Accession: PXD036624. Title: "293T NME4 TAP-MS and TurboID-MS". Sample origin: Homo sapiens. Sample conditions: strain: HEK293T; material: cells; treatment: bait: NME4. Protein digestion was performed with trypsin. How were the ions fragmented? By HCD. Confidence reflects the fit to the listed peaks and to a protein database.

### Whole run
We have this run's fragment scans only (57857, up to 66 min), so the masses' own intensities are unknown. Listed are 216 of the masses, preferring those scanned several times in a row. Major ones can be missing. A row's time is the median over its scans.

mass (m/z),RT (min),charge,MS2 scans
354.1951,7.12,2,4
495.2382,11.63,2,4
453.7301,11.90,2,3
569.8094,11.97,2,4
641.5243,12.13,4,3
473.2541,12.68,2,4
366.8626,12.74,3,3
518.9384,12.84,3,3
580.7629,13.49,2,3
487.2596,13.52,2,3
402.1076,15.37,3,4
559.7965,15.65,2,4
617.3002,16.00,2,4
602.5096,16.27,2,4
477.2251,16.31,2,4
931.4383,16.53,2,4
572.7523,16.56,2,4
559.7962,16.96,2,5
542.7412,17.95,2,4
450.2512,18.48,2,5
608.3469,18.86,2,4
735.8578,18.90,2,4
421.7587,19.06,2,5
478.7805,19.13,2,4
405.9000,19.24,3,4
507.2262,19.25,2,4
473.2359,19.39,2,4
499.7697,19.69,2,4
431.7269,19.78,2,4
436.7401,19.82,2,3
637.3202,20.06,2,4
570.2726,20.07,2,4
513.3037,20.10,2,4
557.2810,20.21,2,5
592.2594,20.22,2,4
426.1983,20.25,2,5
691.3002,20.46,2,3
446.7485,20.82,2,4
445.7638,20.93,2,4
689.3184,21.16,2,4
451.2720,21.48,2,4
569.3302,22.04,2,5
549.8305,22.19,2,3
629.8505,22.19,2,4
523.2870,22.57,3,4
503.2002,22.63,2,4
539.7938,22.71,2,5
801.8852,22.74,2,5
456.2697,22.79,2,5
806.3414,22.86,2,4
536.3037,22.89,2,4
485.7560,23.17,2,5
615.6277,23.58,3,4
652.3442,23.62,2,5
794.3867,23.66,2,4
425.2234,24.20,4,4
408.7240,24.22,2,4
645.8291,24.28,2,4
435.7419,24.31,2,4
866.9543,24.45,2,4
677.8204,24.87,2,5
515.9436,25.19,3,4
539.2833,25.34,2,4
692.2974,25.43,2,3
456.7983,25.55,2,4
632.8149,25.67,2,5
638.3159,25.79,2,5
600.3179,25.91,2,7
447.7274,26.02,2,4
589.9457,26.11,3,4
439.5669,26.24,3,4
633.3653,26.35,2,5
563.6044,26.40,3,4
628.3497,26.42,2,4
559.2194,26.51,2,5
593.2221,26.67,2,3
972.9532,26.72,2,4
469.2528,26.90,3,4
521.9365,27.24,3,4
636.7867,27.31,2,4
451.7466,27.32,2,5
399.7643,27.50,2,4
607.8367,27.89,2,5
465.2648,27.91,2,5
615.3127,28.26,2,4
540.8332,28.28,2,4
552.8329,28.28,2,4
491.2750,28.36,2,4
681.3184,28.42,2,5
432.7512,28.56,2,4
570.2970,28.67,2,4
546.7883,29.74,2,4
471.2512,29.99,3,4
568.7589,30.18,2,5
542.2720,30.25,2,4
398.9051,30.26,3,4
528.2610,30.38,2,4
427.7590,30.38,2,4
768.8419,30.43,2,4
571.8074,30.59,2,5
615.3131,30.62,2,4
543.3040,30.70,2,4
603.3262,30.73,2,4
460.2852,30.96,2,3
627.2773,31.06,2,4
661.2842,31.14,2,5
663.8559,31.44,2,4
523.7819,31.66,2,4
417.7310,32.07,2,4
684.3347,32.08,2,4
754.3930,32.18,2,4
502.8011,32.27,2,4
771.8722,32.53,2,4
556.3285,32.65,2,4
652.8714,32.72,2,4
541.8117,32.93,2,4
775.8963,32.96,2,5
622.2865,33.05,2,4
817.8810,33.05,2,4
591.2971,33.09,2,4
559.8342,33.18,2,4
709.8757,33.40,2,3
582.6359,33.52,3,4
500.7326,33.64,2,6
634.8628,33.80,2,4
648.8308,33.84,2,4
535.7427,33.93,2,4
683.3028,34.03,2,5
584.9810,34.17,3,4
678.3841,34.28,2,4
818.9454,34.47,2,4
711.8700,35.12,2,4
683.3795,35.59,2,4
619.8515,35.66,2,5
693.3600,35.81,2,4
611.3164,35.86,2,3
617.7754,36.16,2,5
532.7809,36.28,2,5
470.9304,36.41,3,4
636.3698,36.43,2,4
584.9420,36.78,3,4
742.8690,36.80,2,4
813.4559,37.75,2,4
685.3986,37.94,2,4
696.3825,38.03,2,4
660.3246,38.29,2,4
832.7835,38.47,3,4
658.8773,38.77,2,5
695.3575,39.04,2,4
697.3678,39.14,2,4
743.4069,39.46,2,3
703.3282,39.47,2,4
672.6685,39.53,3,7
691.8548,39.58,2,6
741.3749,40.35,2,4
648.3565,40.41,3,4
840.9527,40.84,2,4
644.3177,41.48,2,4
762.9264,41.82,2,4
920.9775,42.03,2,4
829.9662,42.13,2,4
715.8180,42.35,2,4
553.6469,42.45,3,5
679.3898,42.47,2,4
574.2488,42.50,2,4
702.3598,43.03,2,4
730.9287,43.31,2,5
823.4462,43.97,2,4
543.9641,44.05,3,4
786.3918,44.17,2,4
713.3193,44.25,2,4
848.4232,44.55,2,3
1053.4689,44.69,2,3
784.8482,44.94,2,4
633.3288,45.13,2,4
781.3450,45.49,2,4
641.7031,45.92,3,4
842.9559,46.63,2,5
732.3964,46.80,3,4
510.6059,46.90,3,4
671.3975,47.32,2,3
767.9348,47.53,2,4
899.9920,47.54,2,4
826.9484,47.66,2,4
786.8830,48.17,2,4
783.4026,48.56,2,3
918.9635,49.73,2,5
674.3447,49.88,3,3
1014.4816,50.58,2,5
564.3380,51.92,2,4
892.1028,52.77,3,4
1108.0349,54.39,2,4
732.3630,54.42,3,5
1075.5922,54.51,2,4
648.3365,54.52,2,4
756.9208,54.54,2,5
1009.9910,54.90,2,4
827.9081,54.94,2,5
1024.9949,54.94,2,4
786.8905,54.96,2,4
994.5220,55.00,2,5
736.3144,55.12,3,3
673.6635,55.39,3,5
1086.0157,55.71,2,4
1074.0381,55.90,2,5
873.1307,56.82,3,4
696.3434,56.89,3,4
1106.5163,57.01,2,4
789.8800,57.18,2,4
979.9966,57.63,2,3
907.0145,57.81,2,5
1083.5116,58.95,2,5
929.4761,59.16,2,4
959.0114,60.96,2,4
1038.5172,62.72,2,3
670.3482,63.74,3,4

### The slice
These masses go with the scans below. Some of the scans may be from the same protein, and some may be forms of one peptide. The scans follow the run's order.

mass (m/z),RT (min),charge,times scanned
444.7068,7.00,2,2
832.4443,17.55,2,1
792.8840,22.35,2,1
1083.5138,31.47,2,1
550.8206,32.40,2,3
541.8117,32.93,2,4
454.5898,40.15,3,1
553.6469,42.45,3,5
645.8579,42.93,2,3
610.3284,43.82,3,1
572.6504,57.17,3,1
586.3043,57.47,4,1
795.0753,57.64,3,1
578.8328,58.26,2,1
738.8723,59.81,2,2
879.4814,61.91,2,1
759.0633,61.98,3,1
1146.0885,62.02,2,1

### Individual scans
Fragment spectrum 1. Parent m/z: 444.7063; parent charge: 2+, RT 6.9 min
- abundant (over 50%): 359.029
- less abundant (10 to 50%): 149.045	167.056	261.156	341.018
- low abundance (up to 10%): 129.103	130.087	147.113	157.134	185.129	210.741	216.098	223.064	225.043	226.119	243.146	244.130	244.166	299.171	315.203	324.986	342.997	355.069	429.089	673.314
Possible peptides:
- TNENDPAK (high)
Protein: Small ribosomal subunit protein mS29 (DAP3, P51398)
Peak labels: 129.103: y1-H2O | 130.087: y1-NH3 | 147.113: y1 | 216.098: b2 | 315.203: y3 | 673.314: y6

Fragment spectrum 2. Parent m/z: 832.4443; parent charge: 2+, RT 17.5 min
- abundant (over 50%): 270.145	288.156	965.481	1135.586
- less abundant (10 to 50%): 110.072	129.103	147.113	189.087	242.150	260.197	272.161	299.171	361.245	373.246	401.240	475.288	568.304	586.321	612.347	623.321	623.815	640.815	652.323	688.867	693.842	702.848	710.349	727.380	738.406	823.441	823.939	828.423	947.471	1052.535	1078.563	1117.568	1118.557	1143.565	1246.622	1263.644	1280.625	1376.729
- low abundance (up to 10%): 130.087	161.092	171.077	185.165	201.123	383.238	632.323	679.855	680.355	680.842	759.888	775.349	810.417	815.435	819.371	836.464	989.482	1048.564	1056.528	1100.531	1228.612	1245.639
Possible peptides:
- TSVIQGIHTDHNTLK (very high)
Protein: Complex III assembly factor LYRM7 (LYRM7, Q5U5X0)
Peak labels: 110.072: Imm-H | 129.103: y1-H2O | 130.087: y1-NH3 | 147.113: y1 | 161.092: a2 | 171.077: b2-H2O | 189.087: b2 | 242.150: internal IQ | 260.197: y2 | 270.145: b3-H2O | 288.156: b3 | 299.171: internal IQG | 361.245: y3 | 373.246: a4 | 401.240: b4 | 475.288: y4 | 586.321: b6 | 612.347: y5 | 623.321: y11-H2O^2+ | 623.815: y11-NH3^2+ | 632.323: y11^2+ | 652.323: b12^2+ | 680.355: y12-NH3^2+ | 688.867: y12^2+ | 693.842: b13-H2O^2+ | 702.848: b13^2+ | 710.349: y6-NH3 | 727.380: y6 | 738.406: y13^2+ | 810.417: y7-H2O | 823.441: parent-H2O^2+ | 823.939: parent-H2O^2+ M+1 | 828.423: y7 | 836.464: b8 | 947.471: y8-H2O | 965.481: y8 | 1052.535: b10 | 1078.563: y9 | 1117.568: y10-H2O | 1118.557: y10-NH3 | 1135.586: y10 | 1245.639: y11-H2O | 1246.622: y11-NH3 | 1263.644: y11 | 1376.729: y12
Likely interfering peptide: TVAIHSDVDASSVHVK/2 at m/z 832.94, with 201.123: b2 | 272.161: b3 | 383.238: y3 | 1056.528: y10 | 1143.565: y11 | 1280.625: y12

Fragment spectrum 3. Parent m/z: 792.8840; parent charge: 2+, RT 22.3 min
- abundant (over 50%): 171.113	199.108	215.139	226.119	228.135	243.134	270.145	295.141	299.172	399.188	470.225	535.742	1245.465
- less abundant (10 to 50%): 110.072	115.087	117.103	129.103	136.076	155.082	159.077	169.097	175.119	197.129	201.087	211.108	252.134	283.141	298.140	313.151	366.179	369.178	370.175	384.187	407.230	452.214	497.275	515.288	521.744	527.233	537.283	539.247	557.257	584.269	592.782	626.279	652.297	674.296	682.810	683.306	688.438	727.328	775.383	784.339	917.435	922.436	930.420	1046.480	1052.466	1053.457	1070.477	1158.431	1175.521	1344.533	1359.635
Possible peptides:
- TPAEASSTGQT[Dehydrated]GPQSAL (low)
- TPAEASST[Dehydrated]GQTGPQSAL (very low)
- TPAEASS[Dehydrated]TGQTGPQSAL (very low)
The fragments leave the site open.
Protein: Small ribosomal subunit protein mS40 (MRPS18B, Q9Y676)
Peak labels (best match): 171.113: a2 | 199.108: b2 | 252.134: b3-H2O | 270.145: b3 | 283.141: internal GPQ | 295.141: internal PQS-H2O | 298.140: internal PAE | 313.151: internal PQS | 366.179: internal QT[Dehydrated]GP | 369.178: internal PAEA | 370.175: internal TGQT[Dehydrated] | 384.187: internal PQSA | 399.188: b4 | 452.214: b5-H2O | 470.225: b5 | 497.275: y5-H2O | 515.288: y5 | 539.247: b6-H2O | 557.257: b6 | 626.279: b7-H2O | 727.328: b8-H2O | 930.420: b10 | 1052.466: b12-H2O | 1053.457: b12-NH3 | 1070.477: b12

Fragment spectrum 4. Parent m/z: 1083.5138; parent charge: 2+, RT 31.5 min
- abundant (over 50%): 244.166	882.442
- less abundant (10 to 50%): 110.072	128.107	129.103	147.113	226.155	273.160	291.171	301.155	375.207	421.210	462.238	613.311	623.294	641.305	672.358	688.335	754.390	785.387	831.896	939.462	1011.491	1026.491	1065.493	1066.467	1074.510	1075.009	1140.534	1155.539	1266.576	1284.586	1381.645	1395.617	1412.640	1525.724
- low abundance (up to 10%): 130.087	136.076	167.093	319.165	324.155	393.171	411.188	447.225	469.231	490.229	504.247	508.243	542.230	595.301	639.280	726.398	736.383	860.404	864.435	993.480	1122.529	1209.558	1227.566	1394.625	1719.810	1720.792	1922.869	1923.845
Possible peptides:
- [Acetyl]-LYQGHLQEESGPPPESMPK (high)
Protein: Small ribosomal subunit protein mS40 (MRPS18B, Q9Y676)
Peak labels: 110.072: Imm-H | 128.107: a1 | 129.103: y1-H2O | 130.087: y1-NH3 | 136.076: Imm-Y | 147.113: y1 | 226.155: y2-H2O | 244.166: y2 | 291.171: a2 | 301.155: b2-H2O | 319.165: b2 | 324.155: internal PPE | 375.207: y3 | 411.188: internal PPES | 421.210: internal PPPE | 447.225: b3 | 462.238: y4 | 504.247: b4 | 508.243: internal PPPES | 542.230: internal PPESM | 613.311: a5 | 623.294: b5-H2O | 639.280: internal PPPESM | 641.305: b5 | 688.335: y6 | 726.398: a6 | 736.383: b6-H2O | 754.390: b6 | 785.387: y7 | 831.896: y15^2+ | 860.404: y16^2+ | 864.435: b7-H2O | 882.442: b7 | 939.462: y9 | 993.480: b8-H2O | 1011.491: b8 | 1026.491: y10 | 1074.510: parent-H2O^2+ | 1075.009: parent-NH3^2+ | 1122.529: b9-H2O | 1140.534: b9 | 1155.539: y11 | 1209.558: b10-H2O | 1227.566: b10 | 1266.576: b11-H2O | 1284.586: b11 | 1381.645: b12 | 1394.625: y13-H2O | 1395.617: y13-NH3 | 1412.640: y13 | 1525.724: y14 | 1719.810: y16 | 1922.869: b17

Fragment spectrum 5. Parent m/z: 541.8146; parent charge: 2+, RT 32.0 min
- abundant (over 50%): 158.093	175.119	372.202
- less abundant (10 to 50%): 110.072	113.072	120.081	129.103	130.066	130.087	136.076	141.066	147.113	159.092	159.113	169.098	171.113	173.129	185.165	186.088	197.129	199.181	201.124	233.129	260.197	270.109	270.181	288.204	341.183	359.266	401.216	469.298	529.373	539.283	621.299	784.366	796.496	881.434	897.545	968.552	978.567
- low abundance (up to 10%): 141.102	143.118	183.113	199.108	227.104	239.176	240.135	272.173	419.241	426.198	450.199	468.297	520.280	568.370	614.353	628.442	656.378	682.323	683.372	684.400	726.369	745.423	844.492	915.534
Possible peptides:
- NATD[Dehydrated]AVGIVLK (high)
Protein: Small ribosomal subunit protein mS29 (DAP3, P51398)
Peak labels: 129.103: y1-H2O | 130.087: y1-NH3 | 147.113: y1 | 158.093: a2 | 186.088: b2 | 260.197: y2 | 270.109: b3-NH3 | 270.181: internal VGI | 359.266: y3 | 529.373: y5 | 628.442: y6 | 796.496: y8 | 897.545: y9

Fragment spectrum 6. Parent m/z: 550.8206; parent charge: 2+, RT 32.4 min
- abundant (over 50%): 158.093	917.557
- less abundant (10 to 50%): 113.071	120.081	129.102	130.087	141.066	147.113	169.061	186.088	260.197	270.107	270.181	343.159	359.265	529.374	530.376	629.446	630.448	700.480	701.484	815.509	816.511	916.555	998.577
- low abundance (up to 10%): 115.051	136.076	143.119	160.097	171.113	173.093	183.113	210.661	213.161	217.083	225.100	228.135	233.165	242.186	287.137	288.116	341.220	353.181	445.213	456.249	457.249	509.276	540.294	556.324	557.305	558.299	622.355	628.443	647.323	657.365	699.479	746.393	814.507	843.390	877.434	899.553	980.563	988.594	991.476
Relative to scan 5, the neutral mass is about 18.01 Da heavier. Shared peaks include that scan's b2, y1, y2, y3, y5 and y6. Shifted by that mass: that scan's y8 to 814.507.
Possible peptides:
- NATDAVGIVLK (very high)
Protein: Small ribosomal subunit protein mS29 (DAP3, P51398)
Peak labels: 129.102: y1-H2O | 130.087: y1-NH3 | 147.113: y1 | 158.093: a2 | 169.061: b2-NH3 | 186.088: b2 | 228.135: internal AVG | 242.186: y2-H2O | 260.197: y2 | 270.107: b3-NH3 | 270.181: internal VGI | 287.137: b3 | 341.220: internal AVGI | 343.159: internal DAVG | 359.265: y3 | 529.374: y5 | 628.443: y6 | 699.479: y7 | 814.507: y8

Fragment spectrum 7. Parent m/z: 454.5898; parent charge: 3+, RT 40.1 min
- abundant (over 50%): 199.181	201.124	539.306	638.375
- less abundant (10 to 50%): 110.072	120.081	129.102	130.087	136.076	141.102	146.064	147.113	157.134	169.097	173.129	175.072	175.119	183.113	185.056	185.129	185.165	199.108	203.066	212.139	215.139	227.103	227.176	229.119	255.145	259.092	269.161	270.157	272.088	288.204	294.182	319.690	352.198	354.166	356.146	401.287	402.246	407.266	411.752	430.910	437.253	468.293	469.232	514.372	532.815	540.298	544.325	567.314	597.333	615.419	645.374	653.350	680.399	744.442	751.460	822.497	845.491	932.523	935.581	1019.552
Possible peptides:
- APEELALVHNLR (very high)
Protein: Small ribosomal subunit protein mS29 (DAP3, P51398)
Peak labels: 110.072: Imm-H | 141.102: a2 | 169.097: b2 | 175.119: y1 | 270.157: y4^2+ | 288.204: y2 | 319.690: y5^2+ | 356.146: internal PEE | 402.246: y3 | 411.752: y7^2+ | 430.910: y11^3+ | 468.293: y8^2+ | 469.232: internal PEEL | 532.815: y9^2+ | 539.306: y4 | 597.333: y10^2+ | 638.375: y5 | 653.350: internal PEELAL | 751.460: y6 | 822.497: y7 | 935.581: y8

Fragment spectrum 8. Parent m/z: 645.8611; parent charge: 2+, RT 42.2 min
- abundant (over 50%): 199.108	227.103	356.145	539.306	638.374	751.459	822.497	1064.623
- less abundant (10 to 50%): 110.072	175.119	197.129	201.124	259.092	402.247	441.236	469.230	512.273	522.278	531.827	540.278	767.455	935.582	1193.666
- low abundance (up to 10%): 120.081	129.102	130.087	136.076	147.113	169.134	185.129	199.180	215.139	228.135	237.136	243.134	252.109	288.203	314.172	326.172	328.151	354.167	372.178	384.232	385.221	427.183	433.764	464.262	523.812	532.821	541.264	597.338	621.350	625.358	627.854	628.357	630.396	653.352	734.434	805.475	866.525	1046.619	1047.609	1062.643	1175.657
Against scan 7, this peptide measures about 71.04 Da lighter. Shared peaks include scan 7's y2, y3, y4, y5, y6, y7, y8 and y10^2+.
Possible peptides:
- PEELALVHNLR (very high)
Protein: Small ribosomal subunit protein mS29 (DAP3, P51398)
Peak labels: 110.072: Imm-H | 175.119: y1 | 185.129: internal LA | 199.108: a2 | 215.139: internal EL-CO | 227.103: b2 | 228.135: internal NL | 237.136: internal VH | 243.134: internal EL | 252.109: internal HN | 259.092: internal EE | 288.203: y2 | 314.172: internal ELA | 328.151: a3 | 354.167: internal EEL-H2O | 356.145: b3 | 372.178: internal EEL | 385.221: y3-NH3 | 402.247: y3 | 441.236: a4 | 464.262: internal LVHN | 469.230: b4 | 522.278: y4-NH3 | 523.812: y9-H2O^2+ | 539.306: y4 | 597.338: y10^2+ | 621.350: y5-NH3 | 625.358: a6 | 638.374: y5 | 653.352: b6 | 734.434: y6-NH3 | 751.459: y6 | 805.475: y7-NH3 | 822.497: y7 | 935.582: y8 | 1046.619: y9-H2O | 1064.623: y9 | 1175.657: y10-H2O | 1193.666: y10

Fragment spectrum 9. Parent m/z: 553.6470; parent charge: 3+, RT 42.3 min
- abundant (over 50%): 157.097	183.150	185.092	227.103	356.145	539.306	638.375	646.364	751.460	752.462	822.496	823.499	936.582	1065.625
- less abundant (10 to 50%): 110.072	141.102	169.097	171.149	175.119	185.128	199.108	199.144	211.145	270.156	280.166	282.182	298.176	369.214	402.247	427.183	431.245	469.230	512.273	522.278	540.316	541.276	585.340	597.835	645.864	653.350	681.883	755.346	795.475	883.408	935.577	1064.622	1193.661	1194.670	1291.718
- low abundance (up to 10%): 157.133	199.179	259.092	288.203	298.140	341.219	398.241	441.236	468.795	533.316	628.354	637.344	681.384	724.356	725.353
Relative to scan 7, the neutral mass is about 297.17 Da heavier. Shared peaks include that scan's y2, y3, y4, y4^2+, y5, y6, y7 and y8. Moved by the same mass, divided by the ion's charge: scan 7's y9^2+ to 681.384 (y12^2+ here).
Possible peptides:
- SPIAPEELALVHNLR (very high)
Protein: Small ribosomal subunit protein mS29 (DAP3, P51398)
Peak labels: 110.072: Imm-H | 141.102: internal AP-CO | 157.097: a2 | 157.133: internal IA-CO | 169.097: internal AP | 175.119: y1 | 183.150: internal PI-CO | 185.092: b2 | 185.128: internal IA | 199.108: internal PE-CO | 211.145: internal PI | 227.103: internal PE | 259.092: internal EE | 270.156: y4^2+ | 280.166: b3-H2O | 282.182: internal PIA | 288.203: y2 | 298.140: internal APE | 298.176: b3 | 341.219: a4 | 356.145: internal PEE | 369.214: b4 | 402.247: y3 | 427.183: internal APEE | 469.230: internal PEEL | 522.278: y4-NH3 | 539.306: y4 | 637.344: y11-NH3^2+ | 638.375: y5 | 645.864: y11^2+ | 653.350: internal PEELAL | 681.384: y12^2+ | 724.356: b7 | 751.460: y6 | 822.496: y7 | 935.577: y8 | 1064.622: y9 | 1193.661: y10

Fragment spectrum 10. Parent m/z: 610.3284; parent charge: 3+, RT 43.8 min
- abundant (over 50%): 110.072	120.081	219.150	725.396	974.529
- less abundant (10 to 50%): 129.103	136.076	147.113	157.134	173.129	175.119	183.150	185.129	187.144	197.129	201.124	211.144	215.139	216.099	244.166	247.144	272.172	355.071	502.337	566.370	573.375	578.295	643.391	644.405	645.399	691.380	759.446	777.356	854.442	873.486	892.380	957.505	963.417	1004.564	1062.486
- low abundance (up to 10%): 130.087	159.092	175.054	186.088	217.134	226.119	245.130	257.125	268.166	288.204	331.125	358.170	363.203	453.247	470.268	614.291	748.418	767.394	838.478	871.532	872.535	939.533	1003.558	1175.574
Possible peptides:
- [Acetyl]-DHGLLIYHIPQVEPR (low)
Protein: Small ribosomal subunit protein mS40 (MRPS18B, Q9Y676), if the peptide is right
Peak labels: 110.072: Imm-H | 136.076: Imm-Y | 175.119: y1 | 272.172: y2 | 363.203: y6^2+ | 578.295: b5 | 691.380: b6 | 725.396: y6 | 838.478: y7 | 854.442: b7

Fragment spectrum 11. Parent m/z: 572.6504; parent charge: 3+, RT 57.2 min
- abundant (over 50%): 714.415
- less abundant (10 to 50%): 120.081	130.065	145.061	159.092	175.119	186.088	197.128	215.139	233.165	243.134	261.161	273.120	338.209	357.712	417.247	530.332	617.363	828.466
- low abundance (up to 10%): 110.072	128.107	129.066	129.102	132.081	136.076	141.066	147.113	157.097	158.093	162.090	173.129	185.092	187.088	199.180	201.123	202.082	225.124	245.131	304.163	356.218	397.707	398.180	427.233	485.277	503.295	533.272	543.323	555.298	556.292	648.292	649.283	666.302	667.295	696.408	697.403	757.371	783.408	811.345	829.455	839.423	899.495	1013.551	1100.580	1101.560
Possible peptides:
- ELLFLSNANPSLLER (very high)
Protein: Small ribosomal subunit protein mS29 (DAP3, P51398)
Peak labels: 120.081: Imm-F | 157.097: internal PS-CO | 158.093: y1-NH3 | 173.129: internal LS-CO | 175.119: y1 | 185.092: internal PS | 186.088: internal NA | 201.123: internal LS | 202.082: internal SN | 215.139: a2 | 225.124: b2-H2O | 233.165: internal LF-CO | 243.134: b2 | 261.161: internal LF | 273.120: internal SNA | 304.163: y2 | 338.209: b3-H2O | 356.218: b3 | 357.712: y6^2+ | 417.247: y3 | 485.277: b4-H2O | 530.332: y4 | 617.363: y5 | 696.408: y6-H2O | 714.415: y6 | 828.466: y7 | 899.495: y8 | 1013.551: y9 | 1100.580: y10

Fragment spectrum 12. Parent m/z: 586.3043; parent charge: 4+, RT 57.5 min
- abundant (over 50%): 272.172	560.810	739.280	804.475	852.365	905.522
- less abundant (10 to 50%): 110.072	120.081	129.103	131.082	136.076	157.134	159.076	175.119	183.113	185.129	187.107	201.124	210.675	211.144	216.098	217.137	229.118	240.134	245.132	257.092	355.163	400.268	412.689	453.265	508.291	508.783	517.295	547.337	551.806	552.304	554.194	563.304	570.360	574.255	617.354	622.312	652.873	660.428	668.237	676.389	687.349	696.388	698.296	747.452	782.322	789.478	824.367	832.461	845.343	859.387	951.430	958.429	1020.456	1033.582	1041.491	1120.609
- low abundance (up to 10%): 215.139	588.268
Possible peptides:
- N[Deamidated]DWHGGAIVSALSQTGSLFKPR (high)
Protein: Small ribosomal subunit protein mS29 (DAP3, P51398)
Peak labels: 110.072: Imm-H | 120.081: Imm-F | 131.082: internal SA-CO | 157.134: internal AI-CO | 159.076: internal SA | 175.119: y1 | 183.113: internal LS-H2O | 185.129: internal AI | 187.107: internal VS | 201.124: internal LS | 216.098: internal SQ | 272.172: y2 | 400.268: y3 | 453.265: y8^2+ | 508.291: y9-H2O^2+ | 508.783: y9-NH3^2+ | 517.295: y9^2+ | 547.337: y4 | 551.806: y10-H2O^2+ | 552.304: y10-H2O^2+ M+1 | 560.810: y10^2+ | 617.354: y11^2+ | 652.873: y12^2+ | 696.388: y13^2+ | 739.280: b7 | 747.452: y6 | 804.475: y7 | 824.367: a8 | 852.365: b8 | 905.522: y8 | 951.430: b9 | 1020.456: b10-H2O | 1033.582: y9 | 1120.609: y10

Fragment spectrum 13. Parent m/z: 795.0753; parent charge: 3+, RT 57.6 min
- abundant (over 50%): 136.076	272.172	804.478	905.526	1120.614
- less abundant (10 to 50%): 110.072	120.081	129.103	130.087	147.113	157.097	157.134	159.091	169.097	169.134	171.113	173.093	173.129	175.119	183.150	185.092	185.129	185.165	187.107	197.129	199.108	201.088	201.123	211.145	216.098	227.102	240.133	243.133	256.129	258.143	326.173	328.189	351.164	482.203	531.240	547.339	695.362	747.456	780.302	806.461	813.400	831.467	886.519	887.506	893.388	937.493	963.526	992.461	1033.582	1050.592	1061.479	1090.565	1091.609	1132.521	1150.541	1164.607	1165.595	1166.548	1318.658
Possible peptides:
- [Acetyl]-NDWHGGAIVSALSQTGSLFKPR (low)
Protein: Small ribosomal subunit protein mS29 (DAP3, P51398), if the peptide is right
Peak labels: 110.072: Imm-H | 120.081: Imm-F | 157.134: internal AI-CO | 159.091: Imm-W | 169.097: internal VS-H2O | 173.129: internal LS-CO | 175.119: y1 | 185.129: internal AI | 187.107: internal VS | 201.123: internal LS | 216.098: internal SQ | 240.133: internal VSA-H2O | 258.143: internal VSA | 272.172: y2 | 531.240: b10-H2O^2+ | 547.339: y4 | 747.456: y6 | 780.302: b7 | 804.478: y7 | 887.506: y8-H2O | 893.388: b8 | 905.526: y8 | 963.526: y19^2+ | 992.461: b9 | 1033.582: y9 | 1061.479: b10-H2O | 1120.614: y10 | 1132.521: b11-H2O | 1150.541: b11

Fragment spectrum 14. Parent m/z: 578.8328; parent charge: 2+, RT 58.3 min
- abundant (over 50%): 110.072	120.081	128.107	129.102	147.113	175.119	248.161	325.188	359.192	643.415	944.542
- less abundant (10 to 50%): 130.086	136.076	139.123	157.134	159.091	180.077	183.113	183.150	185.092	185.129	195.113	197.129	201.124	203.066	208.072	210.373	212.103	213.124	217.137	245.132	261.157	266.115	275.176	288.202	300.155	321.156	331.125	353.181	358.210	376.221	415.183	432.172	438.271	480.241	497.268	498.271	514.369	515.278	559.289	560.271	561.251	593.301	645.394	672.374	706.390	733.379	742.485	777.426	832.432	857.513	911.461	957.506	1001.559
Possible peptides:
- [Acetyl]-IGSDVELLLR (high)
Protein: Complex III assembly factor LYRM7 (LYRM7, Q5U5X0)
Peak labels: 128.107: a1 | 175.119: y1 | 185.129: a2 | 195.113: b2-H2O | 213.124: b2 | 288.202: y2 | 300.155: b3 | 415.183: b4 | 514.369: y4 | 643.415: y5 | 742.485: y6 | 857.513: y7 | 944.542: y8 | 1001.559: y9

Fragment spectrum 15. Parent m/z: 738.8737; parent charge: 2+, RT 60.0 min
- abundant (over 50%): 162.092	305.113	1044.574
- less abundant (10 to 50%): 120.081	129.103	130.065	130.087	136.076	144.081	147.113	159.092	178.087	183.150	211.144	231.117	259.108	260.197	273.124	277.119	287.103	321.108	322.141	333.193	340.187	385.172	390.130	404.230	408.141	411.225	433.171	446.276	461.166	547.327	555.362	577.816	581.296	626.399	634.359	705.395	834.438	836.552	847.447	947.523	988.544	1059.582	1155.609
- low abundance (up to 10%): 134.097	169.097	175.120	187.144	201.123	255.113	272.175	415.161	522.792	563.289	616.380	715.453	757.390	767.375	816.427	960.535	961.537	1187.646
Possible peptides:
- [Acetyl]-FDQPLEASTWLK (moderate)
Protein: Small ribosomal subunit protein mS29 (DAP3, P51398), if the peptide is right
Peak labels: 120.081: Imm-F | 129.103: y1-H2O | 130.087: y1-NH3 | 147.113: y1 | 159.092: Imm-W | 162.092: a1 | 183.150: internal PL-CO | 211.144: internal PL | 260.197: y2 | 277.119: a2 | 287.103: b2-H2O | 305.113: b2 | 340.187: internal PLE | 411.225: internal PLEA | 415.161: b3-H2O | 433.171: b3 | 446.276: y3 | 522.792: y9^2+ | 547.327: y4 | 577.816: y10-H2O^2+ | 634.359: y5 | 705.395: y6 | 816.427: y7-H2O | 834.438: y7 | 947.523: y8 | 1044.574: y9 | 1155.609: y10-NH3

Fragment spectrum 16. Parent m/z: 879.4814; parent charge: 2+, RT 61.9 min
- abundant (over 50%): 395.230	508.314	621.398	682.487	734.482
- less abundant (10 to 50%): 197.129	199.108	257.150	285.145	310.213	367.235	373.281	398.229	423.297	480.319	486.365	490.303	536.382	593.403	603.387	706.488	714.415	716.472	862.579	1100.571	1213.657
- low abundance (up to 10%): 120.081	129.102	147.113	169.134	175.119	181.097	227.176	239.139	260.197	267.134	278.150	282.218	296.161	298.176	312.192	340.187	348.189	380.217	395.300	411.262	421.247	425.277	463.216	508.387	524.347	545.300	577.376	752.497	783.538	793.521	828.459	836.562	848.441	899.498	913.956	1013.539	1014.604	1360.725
Compared with scan 11, the neutral mass is about 42.02 Da heavier. Recurring here: that scan's y1, y6, y7, y8, y9 and y10. Shifted by that mass: scan 11's b2 to 285.145, b3 to 398.229.
Possible peptides:
- [Acetyl]-ELLFLSNANPSLLER (moderate)
Protein: Small ribosomal subunit protein mS29 (DAP3, P51398), if the peptide is right
Peak labels: 120.081: Imm-F | 175.119: y1 | 257.150: a2 | 267.134: b2-H2O | 285.145: b2 | 380.217: b3-H2O | 398.229: b3 | 545.300: b4 | 714.415: y6 | 828.459: y7 | 899.498: y8 | 1013.539: y9 | 1100.571: y10 | 1213.657: y11 | 1360.725: y12

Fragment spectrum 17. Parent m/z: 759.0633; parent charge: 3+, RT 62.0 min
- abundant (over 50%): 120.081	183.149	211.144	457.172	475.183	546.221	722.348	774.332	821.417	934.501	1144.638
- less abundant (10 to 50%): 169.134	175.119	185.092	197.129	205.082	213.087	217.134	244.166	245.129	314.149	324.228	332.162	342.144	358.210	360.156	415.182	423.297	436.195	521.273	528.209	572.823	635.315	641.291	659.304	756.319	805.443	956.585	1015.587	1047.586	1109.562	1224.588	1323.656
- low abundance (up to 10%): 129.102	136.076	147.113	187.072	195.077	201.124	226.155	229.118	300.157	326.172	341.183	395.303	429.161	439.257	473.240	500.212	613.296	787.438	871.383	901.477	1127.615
Possible peptides:
- [Delta:H(2)C(2)]-EGFDALDPFIPILVSNYNPK (high)
Protein: Small ribosomal subunit protein mS29 (DAP3, P51398)
Peak labels: 120.081: Imm-F | 129.102: y1-H2O | 136.076: Imm-Y | 147.113: y1 | 183.149: internal IP-CO | 185.092: a2 | 187.072: internal DA | 195.077: b2-H2O | 201.124: internal LD-CO | 211.144: internal IP | 213.087: b2 | 217.134: internal PF-CO | 226.155: y2-H2O | 229.118: internal LD | 244.166: y2 | 245.129: internal PF | 300.157: internal DAL | 324.228: internal IPI | 326.172: internal LDP | 332.162: a3 | 341.183: y3-NH3 | 342.144: b3-H2O | 358.210: y3 | 360.156: b3 | 415.182: internal DALD | 423.297: internal PILV | 457.172: b4-H2O | 473.240: internal LDPF | 475.183: b4 | 521.273: y4 | 528.209: b5-H2O | 546.221: b5 | 572.823: y10^2+ | 635.315: y5 | 641.291: b6-H2O | 659.304: b6 | 722.348: y6 | 756.319: b7-H2O | 774.332: b7 | 821.417: y7 | 871.383: b8 | 934.501: y8 | 1047.586: y9 | 1127.615: y10-NH3 | 1144.638: y10 | 1323.656: b12-H2O

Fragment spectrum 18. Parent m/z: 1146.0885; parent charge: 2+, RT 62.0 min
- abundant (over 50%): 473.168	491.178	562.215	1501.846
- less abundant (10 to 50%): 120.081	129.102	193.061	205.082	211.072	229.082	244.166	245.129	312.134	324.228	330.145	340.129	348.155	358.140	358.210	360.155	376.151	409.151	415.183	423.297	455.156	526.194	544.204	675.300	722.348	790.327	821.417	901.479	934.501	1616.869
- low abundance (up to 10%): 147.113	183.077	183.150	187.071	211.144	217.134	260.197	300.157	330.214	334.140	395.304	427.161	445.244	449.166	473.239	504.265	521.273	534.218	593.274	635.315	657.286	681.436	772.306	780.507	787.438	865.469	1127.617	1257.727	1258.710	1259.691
Compared with scan 17, this peptide measures about 15.99 Da heavier. Shared peaks include scan 17's y1, y2, y3, y4, y5, y6, y7 and y8. Shifted by that mass: scan 17's b2 to 229.082, b3 to 376.151, b4 to 491.178, b5 to 562.215, b6 to 675.300.
Possible peptides:
- [Acetyl]-EGFDALDPFIPILVSNYNPK (moderate)
Protein: Small ribosomal subunit protein mS29 (DAP3, P51398), if the peptide is right
Peak labels: 120.081: Imm-F | 129.102: y1-H2O | 147.113: y1 | 183.150: internal IP-CO | 187.071: internal DA | 211.072: b2-H2O | 211.144: internal IP | 217.134: internal PF-CO | 229.082: b2 | 244.166: y2 | 245.129: internal PF | 300.157: internal DAL | 324.228: internal IPI | 334.140: internal FDA | 348.155: a3 | 358.140: b3-H2O | 358.210: y3 | 360.155: internal DPF | 376.151: b3 | 415.183: internal DALD | 423.297: internal PILV | 473.168: b4-H2O | 473.239: internal LDPF | 491.178: b4 | 521.273: y4 | 534.218: a5 | 544.204: b5-H2O | 562.215: b5 | 635.315: y5 | 657.286: b6-H2O | 675.300: b6 | 681.436: internal PFIPIL | 722.348: y6 | 790.327: b7 | 821.417: y7 | 934.501: y8 | 1127.617: y10-NH3 | 1257.727: y11 | 1501.846: y13 | 1616.869: y14

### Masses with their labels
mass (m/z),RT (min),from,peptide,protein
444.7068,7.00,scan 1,TNENDPAK,DAP3
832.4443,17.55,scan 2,TSVIQGIHTDHNTLK,LYRM7
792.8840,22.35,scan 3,TPAEASSTGQT[Dehydrated]GPQSAL (site uncertain),MRPS18B
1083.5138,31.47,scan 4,[Acetyl]-LYQGHLQEESGPPPESMPK,MRPS18B
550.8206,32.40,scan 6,NATDAVGIVLK,DAP3
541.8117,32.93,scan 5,NATD[Dehydrated]AVGIVLK,DAP3
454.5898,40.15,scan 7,APEELALVHNLR,DAP3
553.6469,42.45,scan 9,SPIAPEELALVHNLR,DAP3
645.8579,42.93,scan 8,PEELALVHNLR,DAP3
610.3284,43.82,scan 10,[Acetyl]-DHGLLIYHIPQVEPR (uncertain),"MRPS18B, if the peptide is right"
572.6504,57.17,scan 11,ELLFLSNANPSLLER,DAP3
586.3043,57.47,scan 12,N[Deamidated]DWHGGAIVSALSQTGSLFKPR,DAP3
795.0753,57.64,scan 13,[Acetyl]-NDWHGGAIVSALSQTGSLFKPR (only a guess),"DAP3, if the peptide is right"
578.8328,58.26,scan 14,[Acetyl]-IGSDVELLLR,LYRM7
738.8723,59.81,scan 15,[Acetyl]-FDQPLEASTWLK (uncertain),"DAP3, if the peptide is right"
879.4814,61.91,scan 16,[Acetyl]-ELLFLSNANPSLLER (uncertain),"DAP3, if the peptide is right"
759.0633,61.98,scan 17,[Delta:H(2)C(2)]-EGFDALDPFIPILVSNYNPK,DAP3
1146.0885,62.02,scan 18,[Acetyl]-EGFDALDPFIPILVSNYNPK (uncertain),"DAP3, if the peptide is right"

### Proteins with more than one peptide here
- Scans 1, 5, 6, 7, 8, 9, 11, 12 and 17: 8 peptides of Small ribosomal subunit protein mS29 (DAP3, P51398). These scans cover residues 51-58, 235-245, 280-294, 299-320, 332-351 and 379-393 of its 398 residues. Scans 13, 15, 16 and 18 may belong here too.
- Scans 2 and 14: 2 peptides of Complex III assembly factor LYRM7 (LYRM7, Q5U5X0). These scans cover residues 58-82 of its 104 residues.
- Scans 3 and 4: 2 peptides of Small ribosomal subunit protein mS40 (MRPS18B, Q9Y676). These scans cover residues 219-237 and 242-258 of its 258 residues. Scan 10 may belong here too.